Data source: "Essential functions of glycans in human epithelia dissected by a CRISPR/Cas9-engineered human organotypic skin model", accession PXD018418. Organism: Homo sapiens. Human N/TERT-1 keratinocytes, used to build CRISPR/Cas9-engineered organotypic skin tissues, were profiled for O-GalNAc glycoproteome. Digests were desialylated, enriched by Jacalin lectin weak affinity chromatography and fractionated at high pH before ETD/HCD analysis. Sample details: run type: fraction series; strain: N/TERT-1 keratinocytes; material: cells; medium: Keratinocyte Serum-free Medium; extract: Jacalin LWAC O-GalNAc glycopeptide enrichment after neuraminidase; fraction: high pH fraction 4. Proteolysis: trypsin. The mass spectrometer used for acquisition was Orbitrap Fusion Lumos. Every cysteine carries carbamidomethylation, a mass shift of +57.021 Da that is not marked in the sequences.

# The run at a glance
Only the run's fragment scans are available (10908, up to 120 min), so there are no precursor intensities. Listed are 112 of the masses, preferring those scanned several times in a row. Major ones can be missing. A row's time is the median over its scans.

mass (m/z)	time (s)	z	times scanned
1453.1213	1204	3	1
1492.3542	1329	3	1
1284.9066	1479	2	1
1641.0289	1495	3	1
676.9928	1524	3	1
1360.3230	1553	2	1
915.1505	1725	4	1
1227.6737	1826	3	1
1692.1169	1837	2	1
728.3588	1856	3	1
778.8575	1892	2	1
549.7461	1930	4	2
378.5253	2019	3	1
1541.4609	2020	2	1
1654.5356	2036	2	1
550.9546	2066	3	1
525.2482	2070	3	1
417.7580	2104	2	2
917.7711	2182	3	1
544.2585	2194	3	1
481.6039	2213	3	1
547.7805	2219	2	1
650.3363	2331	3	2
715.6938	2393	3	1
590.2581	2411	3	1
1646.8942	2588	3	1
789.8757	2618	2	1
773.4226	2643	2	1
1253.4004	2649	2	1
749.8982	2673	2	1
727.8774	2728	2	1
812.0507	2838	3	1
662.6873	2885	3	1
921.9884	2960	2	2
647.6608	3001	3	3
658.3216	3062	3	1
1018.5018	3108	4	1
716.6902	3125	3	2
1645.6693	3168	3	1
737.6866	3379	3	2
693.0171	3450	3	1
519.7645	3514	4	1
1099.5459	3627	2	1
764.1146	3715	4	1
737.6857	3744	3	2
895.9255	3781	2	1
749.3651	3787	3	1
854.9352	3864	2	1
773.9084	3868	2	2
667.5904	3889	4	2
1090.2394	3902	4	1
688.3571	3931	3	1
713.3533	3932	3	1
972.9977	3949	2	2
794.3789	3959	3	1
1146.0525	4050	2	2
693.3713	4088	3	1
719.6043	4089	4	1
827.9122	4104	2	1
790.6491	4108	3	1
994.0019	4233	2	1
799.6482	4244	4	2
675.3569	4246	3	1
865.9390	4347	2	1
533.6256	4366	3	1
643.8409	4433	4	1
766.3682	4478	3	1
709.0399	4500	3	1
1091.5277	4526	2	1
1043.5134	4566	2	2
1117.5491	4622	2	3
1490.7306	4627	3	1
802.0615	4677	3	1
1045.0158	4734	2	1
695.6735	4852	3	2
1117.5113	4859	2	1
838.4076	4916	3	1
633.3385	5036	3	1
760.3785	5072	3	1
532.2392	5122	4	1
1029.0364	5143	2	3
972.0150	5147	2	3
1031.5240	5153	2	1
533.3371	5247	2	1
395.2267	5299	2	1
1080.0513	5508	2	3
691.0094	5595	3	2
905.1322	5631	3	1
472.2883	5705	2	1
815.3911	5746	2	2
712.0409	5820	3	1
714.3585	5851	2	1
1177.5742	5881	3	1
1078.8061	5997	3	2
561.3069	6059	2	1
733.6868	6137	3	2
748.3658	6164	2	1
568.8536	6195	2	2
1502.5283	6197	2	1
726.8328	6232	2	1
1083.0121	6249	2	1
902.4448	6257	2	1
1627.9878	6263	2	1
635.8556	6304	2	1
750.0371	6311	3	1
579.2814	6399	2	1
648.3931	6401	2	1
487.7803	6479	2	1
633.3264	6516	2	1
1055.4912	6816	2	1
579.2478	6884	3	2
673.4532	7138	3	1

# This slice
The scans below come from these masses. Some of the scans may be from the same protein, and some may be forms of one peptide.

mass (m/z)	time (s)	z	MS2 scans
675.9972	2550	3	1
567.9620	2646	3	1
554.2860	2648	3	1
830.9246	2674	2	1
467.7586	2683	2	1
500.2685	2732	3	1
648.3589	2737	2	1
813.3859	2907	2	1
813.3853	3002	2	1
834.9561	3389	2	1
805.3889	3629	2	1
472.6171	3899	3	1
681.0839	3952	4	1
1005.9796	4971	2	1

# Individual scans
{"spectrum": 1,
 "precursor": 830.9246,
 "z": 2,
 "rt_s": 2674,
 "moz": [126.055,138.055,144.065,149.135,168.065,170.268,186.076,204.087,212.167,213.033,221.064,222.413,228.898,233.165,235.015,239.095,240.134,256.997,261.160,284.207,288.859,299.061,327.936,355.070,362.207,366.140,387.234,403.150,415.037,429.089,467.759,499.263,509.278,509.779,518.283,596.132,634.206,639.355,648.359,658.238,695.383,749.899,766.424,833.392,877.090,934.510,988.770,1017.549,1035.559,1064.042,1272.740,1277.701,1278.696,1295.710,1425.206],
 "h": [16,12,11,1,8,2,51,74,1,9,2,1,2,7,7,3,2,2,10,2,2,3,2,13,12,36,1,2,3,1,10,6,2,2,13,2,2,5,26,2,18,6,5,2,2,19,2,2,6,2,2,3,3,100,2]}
Candidate: IFTPAAPVHTNK and O-linked sugar of composition HexNAc1Hex1 (+365.132 Da), position not fixed by the fragments
Match confidence: probable
Assigned peaks: 1295.710 (Y0), 204.087 (HexNAc), 186.076 (HexNAc-H2O), 366.140 (HexHexNAc), 648.359 (Y0²⁺), 934.510 (b9), 695.383 (y6), 518.283 (b10²⁺), 362.207 (b3), 138.055 (HexNAc fragment), 144.065 (HexNAc fragment), 261.160 (b2), 467.759 (b9²⁺), 168.065 (HexNAc-2H2O), 233.165 (a2), 749.899 (Y1²⁺), 1035.559 (b10), 499.263 (y4), 766.424 (y7), 509.779 (b10-H2O²⁺ isotope), 509.278 (b10-H2O²⁺), 240.134 (int PAA), 1017.549 (b10-H2O)

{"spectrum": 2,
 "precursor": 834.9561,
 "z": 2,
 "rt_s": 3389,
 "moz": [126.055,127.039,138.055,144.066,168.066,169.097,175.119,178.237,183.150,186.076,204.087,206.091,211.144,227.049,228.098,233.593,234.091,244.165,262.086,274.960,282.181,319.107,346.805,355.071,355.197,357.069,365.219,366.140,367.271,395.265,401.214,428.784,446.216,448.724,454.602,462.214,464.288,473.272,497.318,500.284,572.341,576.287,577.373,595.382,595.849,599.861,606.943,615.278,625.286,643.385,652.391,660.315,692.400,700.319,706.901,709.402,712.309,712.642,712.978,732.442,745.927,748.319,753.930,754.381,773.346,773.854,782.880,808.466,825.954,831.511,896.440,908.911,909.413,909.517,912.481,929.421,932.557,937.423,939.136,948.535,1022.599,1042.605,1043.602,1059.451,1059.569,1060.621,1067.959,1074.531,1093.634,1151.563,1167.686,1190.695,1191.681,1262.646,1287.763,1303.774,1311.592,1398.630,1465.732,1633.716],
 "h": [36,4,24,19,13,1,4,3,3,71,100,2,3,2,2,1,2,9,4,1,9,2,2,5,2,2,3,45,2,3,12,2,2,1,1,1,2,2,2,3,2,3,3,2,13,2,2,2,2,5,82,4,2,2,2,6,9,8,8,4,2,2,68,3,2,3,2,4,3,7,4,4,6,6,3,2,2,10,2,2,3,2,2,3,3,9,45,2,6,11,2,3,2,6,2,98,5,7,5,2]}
Candidate: LPALTVHVTQPK + O-linked sugar of composition HexNAc1Hex1 (+365.132 Da) (site open)
Match confidence: probable
Assigned peaks: 204.087 (HexNAc), 1303.774 (Y0), 652.391 (Y0²⁺), 186.076 (HexNAc-H2O), 753.930 (Y1²⁺), 366.140 (HexHexNAc), 138.055 (HexNAc fragment), 144.066 (HexNAc fragment), 168.066 (HexNAc-2H2O), 595.849 (y11²⁺), 1060.621 (b10), 282.181 (b3), 244.165 (y2), 831.511 (b8), 709.402 (y6), 909.517 (y8), 1093.634 (y10), 732.442 (b7), 808.466 (y7), 395.265 (b4), 1190.695 (y11), 211.144 (b2), 1022.599 (y9), 577.373 (b6-H2O), 183.150 (a2), 932.557 (b9), 572.341 (y5), 1043.602 (b10-H2O isotope), 367.271 (a4), 473.272 (y4), 1042.605 (b10-H2O), 595.382 (b6), 169.097 (int PA)

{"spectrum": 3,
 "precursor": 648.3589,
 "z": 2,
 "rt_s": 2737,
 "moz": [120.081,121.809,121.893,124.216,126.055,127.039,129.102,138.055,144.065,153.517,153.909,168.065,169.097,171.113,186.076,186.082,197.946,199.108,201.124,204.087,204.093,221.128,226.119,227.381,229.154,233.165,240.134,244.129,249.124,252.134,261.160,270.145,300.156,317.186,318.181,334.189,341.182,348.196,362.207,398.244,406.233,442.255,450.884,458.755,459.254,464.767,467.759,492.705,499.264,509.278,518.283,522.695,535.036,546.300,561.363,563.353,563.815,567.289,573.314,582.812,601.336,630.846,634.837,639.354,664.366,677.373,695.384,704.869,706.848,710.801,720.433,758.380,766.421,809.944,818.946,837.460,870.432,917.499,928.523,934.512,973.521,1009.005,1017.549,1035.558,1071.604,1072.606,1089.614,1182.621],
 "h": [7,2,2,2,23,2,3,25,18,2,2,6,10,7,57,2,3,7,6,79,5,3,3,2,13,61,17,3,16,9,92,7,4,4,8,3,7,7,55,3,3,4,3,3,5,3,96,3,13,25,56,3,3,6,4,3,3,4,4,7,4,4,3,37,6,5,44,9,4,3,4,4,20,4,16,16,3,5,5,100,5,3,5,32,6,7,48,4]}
Candidate: IFTPAAPVHTNK
Match confidence: confident
Assigned peaks: 934.512 (b9), 467.759 (b9²⁺), 261.160 (b2), 233.165 (a2), 518.283 (b10²⁺), 362.207 (b3), 695.384 (y6), 639.354 (p-H2O²⁺), 1035.558 (b10), 509.278 (b10-H2O²⁺), 766.421 (y7), 240.134 (int PAA), 837.460 (y8), 249.124 (int FT), 499.264 (y4), 169.097 (int PA), 252.134 (int TPA-H2O), 171.113 (int TP-CO), 341.182 (int TPAA), 270.145 (int TPA), 348.196 (y6²⁺), 120.081 (imm. F), 582.812 (y11-H2O²⁺), 199.108 (int TP), 459.254 (b4), 1017.549 (b10-H2O), 677.373 (y6-H2O), 917.499 (y9-NH3), 573.314 (int PAAPVH), 601.336 (b6), 1182.621 (y11), 129.102 (y1-H2O), 334.189 (int PVH), 221.128 (int FT-CO), 244.129 (y2-NH3), 458.755 (b9-H2O²⁺)

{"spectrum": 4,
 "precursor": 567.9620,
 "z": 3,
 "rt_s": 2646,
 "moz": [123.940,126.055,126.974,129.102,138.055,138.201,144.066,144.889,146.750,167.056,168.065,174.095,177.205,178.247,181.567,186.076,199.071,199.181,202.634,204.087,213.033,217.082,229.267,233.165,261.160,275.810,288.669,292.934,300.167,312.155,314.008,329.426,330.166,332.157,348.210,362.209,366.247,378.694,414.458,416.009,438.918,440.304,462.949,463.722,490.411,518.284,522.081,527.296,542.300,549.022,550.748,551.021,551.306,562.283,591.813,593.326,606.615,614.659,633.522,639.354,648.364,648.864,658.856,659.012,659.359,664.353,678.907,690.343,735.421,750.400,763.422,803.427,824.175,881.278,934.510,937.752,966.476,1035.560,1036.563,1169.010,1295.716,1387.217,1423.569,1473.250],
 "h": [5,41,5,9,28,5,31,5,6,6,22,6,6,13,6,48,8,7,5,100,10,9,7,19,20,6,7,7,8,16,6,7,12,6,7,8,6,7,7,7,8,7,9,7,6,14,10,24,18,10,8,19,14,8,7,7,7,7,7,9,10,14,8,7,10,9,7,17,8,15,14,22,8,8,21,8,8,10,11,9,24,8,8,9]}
Candidate: IFTPAAPVHTNK with O-linked sugar of composition HexNAc2 (+406.159 Da) (unlocalised)
Match confidence: probable
Assigned peaks: 204.087 (HexNAc), 186.076 (HexNAc-H2O), 144.066 (HexNAc fragment), 138.055 (HexNAc fragment), 1295.716 (Y0), 168.065 (HexNAc-2H2O), 934.510 (b9), 261.160 (b2), 233.165 (a2), 518.284 (b10²⁺), 648.864 (Y0²⁺ isotope), 1036.563 (b10 isotope), 1035.560 (b10), 648.364 (Y0²⁺), 129.102 (y1-H2O), 362.209 (b3), 591.813 (y11²⁺)

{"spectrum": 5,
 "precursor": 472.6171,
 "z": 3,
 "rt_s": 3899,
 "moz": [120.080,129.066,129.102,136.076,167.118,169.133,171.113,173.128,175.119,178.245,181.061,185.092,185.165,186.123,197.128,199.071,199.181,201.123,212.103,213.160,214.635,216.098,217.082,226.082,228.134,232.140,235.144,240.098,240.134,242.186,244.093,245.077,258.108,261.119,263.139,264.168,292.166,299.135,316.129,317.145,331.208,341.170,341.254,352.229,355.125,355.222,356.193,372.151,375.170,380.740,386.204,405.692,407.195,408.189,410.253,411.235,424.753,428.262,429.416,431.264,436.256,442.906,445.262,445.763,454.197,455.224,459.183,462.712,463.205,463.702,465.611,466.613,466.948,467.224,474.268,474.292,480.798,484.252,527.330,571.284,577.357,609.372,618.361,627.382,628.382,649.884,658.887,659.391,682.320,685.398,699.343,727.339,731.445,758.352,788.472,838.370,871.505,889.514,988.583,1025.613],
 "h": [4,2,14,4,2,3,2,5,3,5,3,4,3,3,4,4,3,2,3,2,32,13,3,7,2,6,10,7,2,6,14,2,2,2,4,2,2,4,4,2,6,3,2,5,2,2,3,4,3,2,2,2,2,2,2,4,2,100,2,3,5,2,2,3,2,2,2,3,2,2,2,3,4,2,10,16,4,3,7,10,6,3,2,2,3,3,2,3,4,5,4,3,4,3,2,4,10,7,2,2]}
Candidate: VYKIGGIGTVPVGR
Match confidence: confident
Assigned peaks: 428.262 (y4), 214.635 (y4²⁺), 235.144 (a2), 871.505 (b9-H2O), 527.330 (y5), 889.514 (b9), 577.357 (y12²⁺), 242.186 (int KI), 232.140 (y2), 331.208 (y3), 173.128 (int TV-CO), 685.398 (y7), 436.256 (b9-H2O²⁺), 136.076 (imm. Y), 263.139 (b2), 411.235 (y4-NH3), 466.948 (p-H2O³⁺ isotope), 197.128 (int VP), 731.445 (b7), 628.382 (y6), 175.119 (y1), 169.133 (int VP-CO), 659.391 (y13²⁺ isotope), 466.613 (p-H2O³⁺), 649.884 (y13-H2O²⁺), 201.123 (int TV), 228.134 (int IGG), 1025.613 (y11), 410.253 (y4-H2O), 788.472 (b8), 171.113 (int IG), 618.361 (b6), 264.168 (y5²⁺), 292.166 (int YK), 445.262 (b9²⁺), 658.887 (y13²⁺), 988.583 (b10)

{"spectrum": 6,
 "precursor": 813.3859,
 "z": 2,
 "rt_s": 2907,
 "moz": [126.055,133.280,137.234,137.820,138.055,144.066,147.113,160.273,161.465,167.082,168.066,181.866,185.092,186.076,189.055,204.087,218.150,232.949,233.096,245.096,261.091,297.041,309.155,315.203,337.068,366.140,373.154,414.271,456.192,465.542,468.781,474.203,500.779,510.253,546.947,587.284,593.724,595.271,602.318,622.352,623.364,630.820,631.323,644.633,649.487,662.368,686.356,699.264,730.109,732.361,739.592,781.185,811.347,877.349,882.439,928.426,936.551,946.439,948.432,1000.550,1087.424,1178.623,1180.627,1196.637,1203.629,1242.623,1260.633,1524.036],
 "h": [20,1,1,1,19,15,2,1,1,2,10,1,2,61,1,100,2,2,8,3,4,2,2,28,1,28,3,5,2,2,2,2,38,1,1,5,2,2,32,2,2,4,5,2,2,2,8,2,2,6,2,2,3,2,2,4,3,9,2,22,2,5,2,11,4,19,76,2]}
Candidate: EMPM(+15.99)QT(+365.13)LVPAK
Match confidence: probable
Assigned peaks: 204.087 (HexNAc), 1260.633 (Y0), 186.076 (HexNAc-H2O), 500.779 (y9²⁺), 366.140 (HexHexNAc), 315.203 (y3), 1000.550 (y9), 138.055 (HexNAc fragment), 144.066 (HexNAc fragment), 168.066 (HexNAc-2H2O), 946.439 (b8), 233.096 (a2), 686.356 (int PM(+15.99)QTLV), 732.361 (Y1²⁺), 631.323 (Y0²⁺ isotope), 414.271 (y4), 587.284 (int PM(+15.99)QTL), 261.091 (b2), 928.426 (b8-H2O), 630.820 (Y0²⁺), 373.154 (int PM(+15.99)Q), 936.551 (y9-CH4SO), 245.096 (int PM(+15.99)), 882.439 (b8-CH4SO), 474.203 (int PM(+15.99)QT), 468.781 (y9-CH4SO²⁺), 147.113 (y1), 218.150 (y2)

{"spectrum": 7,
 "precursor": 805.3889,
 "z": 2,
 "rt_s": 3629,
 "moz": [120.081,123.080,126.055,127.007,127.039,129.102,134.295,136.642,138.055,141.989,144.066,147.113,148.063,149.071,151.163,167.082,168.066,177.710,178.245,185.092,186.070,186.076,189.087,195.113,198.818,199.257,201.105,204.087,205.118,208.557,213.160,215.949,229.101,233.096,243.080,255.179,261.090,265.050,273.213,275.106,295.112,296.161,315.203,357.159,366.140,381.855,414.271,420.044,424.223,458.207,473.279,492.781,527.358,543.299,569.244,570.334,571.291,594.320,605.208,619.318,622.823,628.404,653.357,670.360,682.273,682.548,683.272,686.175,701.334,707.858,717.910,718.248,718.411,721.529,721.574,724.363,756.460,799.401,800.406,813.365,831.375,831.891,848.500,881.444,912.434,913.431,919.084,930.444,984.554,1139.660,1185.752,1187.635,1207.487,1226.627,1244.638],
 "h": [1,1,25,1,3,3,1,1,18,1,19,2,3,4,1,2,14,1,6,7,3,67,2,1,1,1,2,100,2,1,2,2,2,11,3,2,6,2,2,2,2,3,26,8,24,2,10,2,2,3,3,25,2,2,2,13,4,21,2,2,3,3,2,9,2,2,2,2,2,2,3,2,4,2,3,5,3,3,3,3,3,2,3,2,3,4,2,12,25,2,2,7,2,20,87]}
Candidate: EMPMQT(+365.13)LVPAK
Match confidence: probable
Assigned peaks: 204.087 (HexNAc), 1244.638 (Y0), 186.076 (HexNAc-H2O), 315.203 (y3), 492.781 (y9²⁺), 984.554 (y9), 366.140 (HexHexNAc), 144.066 (HexNAc fragment), 138.055 (HexNAc fragment), 168.066 (HexNAc-2H2O), 930.444 (b8), 233.096 (a2), 414.271 (y4), 670.360 (int PMQTLV), 357.159 (int PMQ), 261.090 (b2), 724.363 (Y1²⁺), 571.291 (int PMQTL), 129.102 (y1-H2O), 628.404 (y6), 622.823 (Y0²⁺), 458.207 (int PMQT), 756.460 (y7), 912.434 (b8-H2O), 831.375 (b7), 243.080 (b2-H2O), 813.365 (b7-H2O), 527.358 (y5), 229.101 (int MP), 147.113 (y1), 201.105 (int MP-CO), 213.160 (int LV)

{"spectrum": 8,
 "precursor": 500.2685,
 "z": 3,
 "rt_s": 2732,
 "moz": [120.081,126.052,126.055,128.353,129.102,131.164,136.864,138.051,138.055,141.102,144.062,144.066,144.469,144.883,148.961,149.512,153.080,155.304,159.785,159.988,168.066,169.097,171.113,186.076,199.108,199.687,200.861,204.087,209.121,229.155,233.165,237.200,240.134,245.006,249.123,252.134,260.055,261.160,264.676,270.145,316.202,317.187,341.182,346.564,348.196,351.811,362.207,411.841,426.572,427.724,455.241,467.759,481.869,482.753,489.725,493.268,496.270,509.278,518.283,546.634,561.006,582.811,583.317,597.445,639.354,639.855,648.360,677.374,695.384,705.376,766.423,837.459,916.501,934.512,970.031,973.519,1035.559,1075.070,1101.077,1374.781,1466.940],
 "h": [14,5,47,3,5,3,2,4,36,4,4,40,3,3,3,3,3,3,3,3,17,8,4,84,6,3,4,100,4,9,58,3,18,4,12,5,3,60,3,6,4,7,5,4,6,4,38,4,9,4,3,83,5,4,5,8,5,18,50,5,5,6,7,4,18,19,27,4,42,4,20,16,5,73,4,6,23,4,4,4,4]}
Candidate: IFTPAAPVHTNK, carrying O-linked sugar of composition HexNAc1 (+203.079 Da) at an undetermined site
Match confidence: probable
Assigned peaks: 204.087 (HexNAc), 186.076 (HexNAc-H2O), 467.759 (b9²⁺), 934.512 (b9), 261.160 (b2), 233.165 (a2), 518.283 (b10²⁺), 695.384 (y6), 144.066 (HexNAc fragment), 362.207 (b3), 138.055 (HexNAc fragment), 648.360 (Y0²⁺), 1035.559 (b10), 766.423 (y7), 509.278 (b10-H2O²⁺), 240.134 (int PAA), 168.066 (HexNAc-2H2O), 837.459 (y8), 120.081 (imm. F), 249.123 (int FT), 169.097 (int PA), 583.317 (b6-H2O), 199.108 (int TP), 582.811 (y11-H2O²⁺), 270.145 (int TPA), 348.196 (y6²⁺), 341.182 (int TPAA), 252.134 (int TPA-H2O), 129.102 (y1-H2O), 916.501 (b9-H2O), 171.113 (int TP-CO), 677.374 (y6-H2O), 141.102 (int PA-CO)

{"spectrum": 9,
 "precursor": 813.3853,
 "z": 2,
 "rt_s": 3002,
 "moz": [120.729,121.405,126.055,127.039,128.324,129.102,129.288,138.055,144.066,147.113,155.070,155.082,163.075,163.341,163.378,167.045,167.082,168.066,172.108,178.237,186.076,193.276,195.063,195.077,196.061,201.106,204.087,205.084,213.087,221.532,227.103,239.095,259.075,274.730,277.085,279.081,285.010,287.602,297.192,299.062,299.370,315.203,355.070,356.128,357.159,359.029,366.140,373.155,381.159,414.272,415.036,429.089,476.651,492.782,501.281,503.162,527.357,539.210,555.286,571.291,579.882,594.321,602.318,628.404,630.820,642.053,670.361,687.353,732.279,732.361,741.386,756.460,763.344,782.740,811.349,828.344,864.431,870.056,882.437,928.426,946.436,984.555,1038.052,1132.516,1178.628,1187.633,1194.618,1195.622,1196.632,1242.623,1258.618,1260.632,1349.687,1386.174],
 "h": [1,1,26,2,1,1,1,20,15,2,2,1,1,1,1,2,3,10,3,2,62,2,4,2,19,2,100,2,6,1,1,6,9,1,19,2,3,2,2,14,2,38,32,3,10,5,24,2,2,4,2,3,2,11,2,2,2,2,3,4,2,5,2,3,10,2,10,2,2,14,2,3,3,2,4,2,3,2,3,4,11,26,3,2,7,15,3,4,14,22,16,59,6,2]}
Candidate: EM(+15.99)PMQT(+365.13)LVPAK
Match confidence: probable
Assigned peaks: 204.087 (HexNAc), 186.076 (HexNAc-H2O), 1260.632 (Y0), 315.203 (y3), 984.555 (y9), 366.140 (HexHexNAc), 138.055 (HexNAc fragment), 277.085 (b2), 144.066 (HexNAc fragment), 732.361 (Y1²⁺), 492.782 (y9²⁺), 946.436 (b8), 168.066 (HexNAc-2H2O), 630.820 (Y0²⁺), 670.361 (int PMQTLV), 357.159 (int PMQ), 259.075 (b2-H2O), 213.087 (b2-CH4SO), 928.426 (b8-H2O), 414.272 (y4), 571.291 (int PMQTL), 756.460 (y7), 882.437 (b8-CH4SO), 356.128 (b3-H2O), 628.404 (y6), 297.192 (y3-H2O), 147.113 (y1), 527.357 (y5), 129.102 (y1-H2O)

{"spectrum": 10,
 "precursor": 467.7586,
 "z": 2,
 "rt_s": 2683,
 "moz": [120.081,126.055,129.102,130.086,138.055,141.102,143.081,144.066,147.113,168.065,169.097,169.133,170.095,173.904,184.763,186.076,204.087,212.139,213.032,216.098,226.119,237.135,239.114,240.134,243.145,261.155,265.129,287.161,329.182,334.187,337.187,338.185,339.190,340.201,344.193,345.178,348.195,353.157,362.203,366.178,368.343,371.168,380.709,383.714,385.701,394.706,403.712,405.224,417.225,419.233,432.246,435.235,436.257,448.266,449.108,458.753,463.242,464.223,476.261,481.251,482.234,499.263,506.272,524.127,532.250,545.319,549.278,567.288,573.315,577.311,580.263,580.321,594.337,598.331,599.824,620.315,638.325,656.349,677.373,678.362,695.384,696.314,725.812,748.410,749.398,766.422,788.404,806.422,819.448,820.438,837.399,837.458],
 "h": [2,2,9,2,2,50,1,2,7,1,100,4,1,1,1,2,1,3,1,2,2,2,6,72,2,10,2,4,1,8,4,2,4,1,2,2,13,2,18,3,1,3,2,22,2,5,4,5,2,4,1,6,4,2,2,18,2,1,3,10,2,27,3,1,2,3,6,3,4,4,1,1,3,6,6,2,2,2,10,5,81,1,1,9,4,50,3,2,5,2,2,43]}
Relative to scan 3, the neutral mass is about 361.20 Da lighter. Recurring here: that scan's y4, y6, y6²⁺, y7 and y8. Shifted by that mass, divided by the ion's charge: that scan's b6 to 240.134 (b3 here), b9 to 573.315 (b6 here), b9²⁺ to 287.161 (b6²⁺ here).
Candidate: PAAPVHTNK
Match confidence: confident
Assigned peaks: 169.097 (b2), 695.384 (y6), 240.134 (b3), 141.102 (a2), 766.422 (y7), 837.458 (y8), 499.263 (y4), 383.714 (y7²⁺), 458.753 (p-H2O²⁺), 362.203 (y3), 348.195 (y6²⁺), 481.251 (y4-H2O), 677.373 (y6-H2O), 261.155 (y2), 129.102 (y1-H2O), 748.410 (y7-H2O), 334.187 (int PVH), 147.113 (y1), 598.331 (y5), 239.114 (int HT), 549.278 (int PVHTN), 435.235 (int PVHT), 819.448 (y8-H2O), 405.224 (int APVH), 678.362 (y6-NH3), 394.706 (b8²⁺), 287.161 (b6²⁺), 436.257 (b5), 573.315 (b6), 749.398 (y7-NH3), 419.233 (y8²⁺), 339.190 (y6-H2O²⁺), 337.187 (b4), 545.319 (a6), 212.139 (a3), 788.404 (b8), 482.234 (y4-NH3), 820.438 (y8-NH3), 243.145 (y2-H2O), 237.135 (int VH), 130.086 (y1-NH3), 216.098 (int TN), 344.193 (y3-H2O), 353.157 (int HTN), 345.178 (y3-NH3), 656.349 (b7-H2O), 385.701 (b8-H2O²⁺), 338.185 (int VHT), 580.321 (y5-H2O), 143.081 (int AA)

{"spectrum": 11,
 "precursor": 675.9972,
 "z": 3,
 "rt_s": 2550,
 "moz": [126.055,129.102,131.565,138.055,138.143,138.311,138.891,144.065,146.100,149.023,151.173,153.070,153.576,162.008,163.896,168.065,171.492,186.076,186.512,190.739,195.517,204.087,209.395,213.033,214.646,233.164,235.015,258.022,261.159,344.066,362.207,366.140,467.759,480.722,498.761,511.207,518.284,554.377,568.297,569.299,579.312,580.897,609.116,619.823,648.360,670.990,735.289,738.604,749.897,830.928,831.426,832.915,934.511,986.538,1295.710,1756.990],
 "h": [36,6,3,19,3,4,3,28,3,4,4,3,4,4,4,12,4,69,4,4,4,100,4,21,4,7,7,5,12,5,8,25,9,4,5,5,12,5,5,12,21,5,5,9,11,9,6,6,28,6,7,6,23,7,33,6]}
Candidate: no confident match

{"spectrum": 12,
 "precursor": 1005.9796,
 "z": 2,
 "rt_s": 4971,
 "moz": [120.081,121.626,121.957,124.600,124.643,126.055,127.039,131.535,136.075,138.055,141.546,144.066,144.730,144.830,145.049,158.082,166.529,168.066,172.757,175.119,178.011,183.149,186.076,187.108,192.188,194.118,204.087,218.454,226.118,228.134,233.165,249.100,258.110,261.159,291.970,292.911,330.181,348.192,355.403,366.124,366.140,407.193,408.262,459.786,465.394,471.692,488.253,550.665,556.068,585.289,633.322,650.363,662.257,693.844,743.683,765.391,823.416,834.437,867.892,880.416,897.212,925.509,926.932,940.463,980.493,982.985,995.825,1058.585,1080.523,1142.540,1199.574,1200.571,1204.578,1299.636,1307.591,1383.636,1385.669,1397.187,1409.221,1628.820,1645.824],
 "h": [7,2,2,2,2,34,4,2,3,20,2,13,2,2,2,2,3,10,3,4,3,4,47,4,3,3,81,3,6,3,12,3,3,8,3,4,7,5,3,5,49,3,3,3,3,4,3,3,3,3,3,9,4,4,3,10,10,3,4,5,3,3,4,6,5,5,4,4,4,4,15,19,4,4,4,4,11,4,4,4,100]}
Candidate: FISVGYVDDTQFVR with O-linked sugar of composition HexNAc1Hex1 (+365.132 Da) (unlocalised)
Match confidence: probable
Assigned peaks: 1645.824 (Y0), 204.087 (HexNAc), 366.140 (HexHexNAc), 186.076 (HexNAc-H2O), 138.055 (HexNAc fragment), 1200.571 (y10 isotope), 1199.574 (y10), 144.066 (HexNAc fragment), 233.165 (a2), 1385.669 (y12), 168.066 (HexNAc-2H2O), 823.416 (Y0²⁺), 765.391 (y6), 650.363 (y5), 261.159 (b2), 330.181 (b3-H2O), 120.081 (imm. F), 880.416 (y7), 348.192 (b3), 1142.540 (y9), 175.119 (y1), 187.108 (int SV), 136.075 (imm. Y), 407.193 (int SVGY)

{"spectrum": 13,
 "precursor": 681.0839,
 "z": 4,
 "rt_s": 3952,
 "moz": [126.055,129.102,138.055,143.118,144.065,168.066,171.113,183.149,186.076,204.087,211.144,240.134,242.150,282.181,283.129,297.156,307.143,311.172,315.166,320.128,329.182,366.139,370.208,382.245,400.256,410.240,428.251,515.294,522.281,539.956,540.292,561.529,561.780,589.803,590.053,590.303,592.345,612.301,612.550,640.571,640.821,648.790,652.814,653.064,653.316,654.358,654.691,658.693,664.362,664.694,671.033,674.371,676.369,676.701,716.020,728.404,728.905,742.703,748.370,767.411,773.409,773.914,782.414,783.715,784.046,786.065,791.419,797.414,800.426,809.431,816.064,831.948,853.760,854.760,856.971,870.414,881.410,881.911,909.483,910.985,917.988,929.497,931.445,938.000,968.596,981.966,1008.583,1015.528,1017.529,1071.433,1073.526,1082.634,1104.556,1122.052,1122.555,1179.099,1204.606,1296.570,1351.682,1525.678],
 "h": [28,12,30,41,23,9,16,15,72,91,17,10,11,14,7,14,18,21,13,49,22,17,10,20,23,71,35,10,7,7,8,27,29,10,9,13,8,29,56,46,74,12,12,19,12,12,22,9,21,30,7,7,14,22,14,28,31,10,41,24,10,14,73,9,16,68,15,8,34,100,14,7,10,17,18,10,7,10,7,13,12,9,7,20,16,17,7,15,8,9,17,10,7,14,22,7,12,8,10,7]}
Candidate: LPALTVHVTQPKDGGFCEVCK and O-linked sugar of composition HexNAc1Hex1 (+365.132 Da), position not fixed by the fragments
Match confidence: probable
Assigned peaks: 204.087 (HexNAc), 640.821 (Y1⁴⁺ isotope), 186.076 (HexNAc-H2O), 786.065 (Y0³⁺), 640.571 (Y1⁴⁺), 748.370 (y20³⁺), 138.055 (HexNAc fragment), 561.780 (y20⁴⁺ isotope), 561.529 (y20⁴⁺), 144.065 (HexNAc fragment), 329.182 (int VTQ), 1122.555 (y20²⁺ isotope), 311.172 (int VTQ-H2O), 307.143 (y2), 1073.526 (y19²⁺), 366.139 (HexHexNAc), 211.144 (b2), 183.149 (a2), 282.181 (b3), 716.020 (y19³⁺), 1122.052 (y20²⁺), 590.303 (Y0⁴⁺ 2nd isotope), 129.102 (y1-H2O), 648.790 (y11²⁺), 853.760 (Y1³⁺), 881.911 (y15²⁺ isotope), 589.803 (Y0⁴⁺), 168.066 (HexNAc-2H2O), 590.053 (Y0⁴⁺ isotope), 1071.433 (y9), 1296.570 (y11), 1525.678 (y13), 881.410 (y15²⁺)

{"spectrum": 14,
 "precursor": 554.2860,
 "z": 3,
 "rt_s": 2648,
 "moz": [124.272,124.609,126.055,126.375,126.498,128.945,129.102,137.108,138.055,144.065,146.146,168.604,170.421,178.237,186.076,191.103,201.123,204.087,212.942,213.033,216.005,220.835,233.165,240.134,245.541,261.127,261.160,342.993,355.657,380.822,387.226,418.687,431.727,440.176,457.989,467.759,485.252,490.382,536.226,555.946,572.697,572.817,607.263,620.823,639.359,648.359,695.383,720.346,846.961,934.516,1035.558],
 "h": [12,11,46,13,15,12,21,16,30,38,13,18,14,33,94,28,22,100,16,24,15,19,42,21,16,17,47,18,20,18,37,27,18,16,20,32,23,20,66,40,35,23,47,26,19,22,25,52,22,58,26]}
Candidate: not identified

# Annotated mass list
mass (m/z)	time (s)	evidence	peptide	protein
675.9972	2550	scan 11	no label	-
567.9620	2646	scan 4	IFTPAAPVHTNK and O-linked sugar of composition HexNAc2 (+406.159 Da), position not fixed by the fragments	TMEM165
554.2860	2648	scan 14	no label	-
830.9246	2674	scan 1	IFTPAAPVHTNK with O-linked sugar of composition HexNAc1Hex1 (+365.132 Da); the site is not settled	TMEM165
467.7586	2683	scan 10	PAAPVHTNK	TMEM165
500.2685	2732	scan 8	IFTPAAPVHTNK, carrying O-linked sugar of composition HexNAc1 (+203.079 Da) at an undetermined site	TMEM165
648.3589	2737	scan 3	IFTPAAPVHTNK	TMEM165
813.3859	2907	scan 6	EMPM(+15.99)QT(+365.13)LVPAK	PSAP
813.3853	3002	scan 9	EM(+15.99)PMQT(+365.13)LVPAK	PSAP
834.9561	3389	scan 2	LPALTVHVTQPK, carrying O-linked sugar of composition HexNAc1Hex1 (+365.132 Da) at an undetermined site	PSAP
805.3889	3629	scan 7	EMPMQT(+365.13)LVPAK	PSAP
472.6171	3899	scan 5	VYKIGGIGTVPVGR	EEF1A1 (or a close relative)
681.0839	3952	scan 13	LPALTVHVTQPKDGGFCEVCK plus O-linked sugar of composition HexNAc1Hex1 (+365.132 Da), site not determined	PSAP
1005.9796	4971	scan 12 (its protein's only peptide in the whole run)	FISVGYVDDTQFVR plus O-linked sugar of composition HexNAc1Hex1 (+365.132 Da), site not determined	HLA-B (or a close relative) (rests on one peptide)

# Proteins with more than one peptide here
- Scans 1, 3, 4, 8 and 10: 2 peptides of Putative divalent cation/proton antiporter TMEM165 (TMEM165, Q9HC07). These scans cover residues 71-82 of its 324 residues.
- Scans 2, 6, 7, 9 and 13: 3 peptides of Prosaposin (PSAP, P07602). These scans cover residues 276-286 and 393-413 of its 524 residues.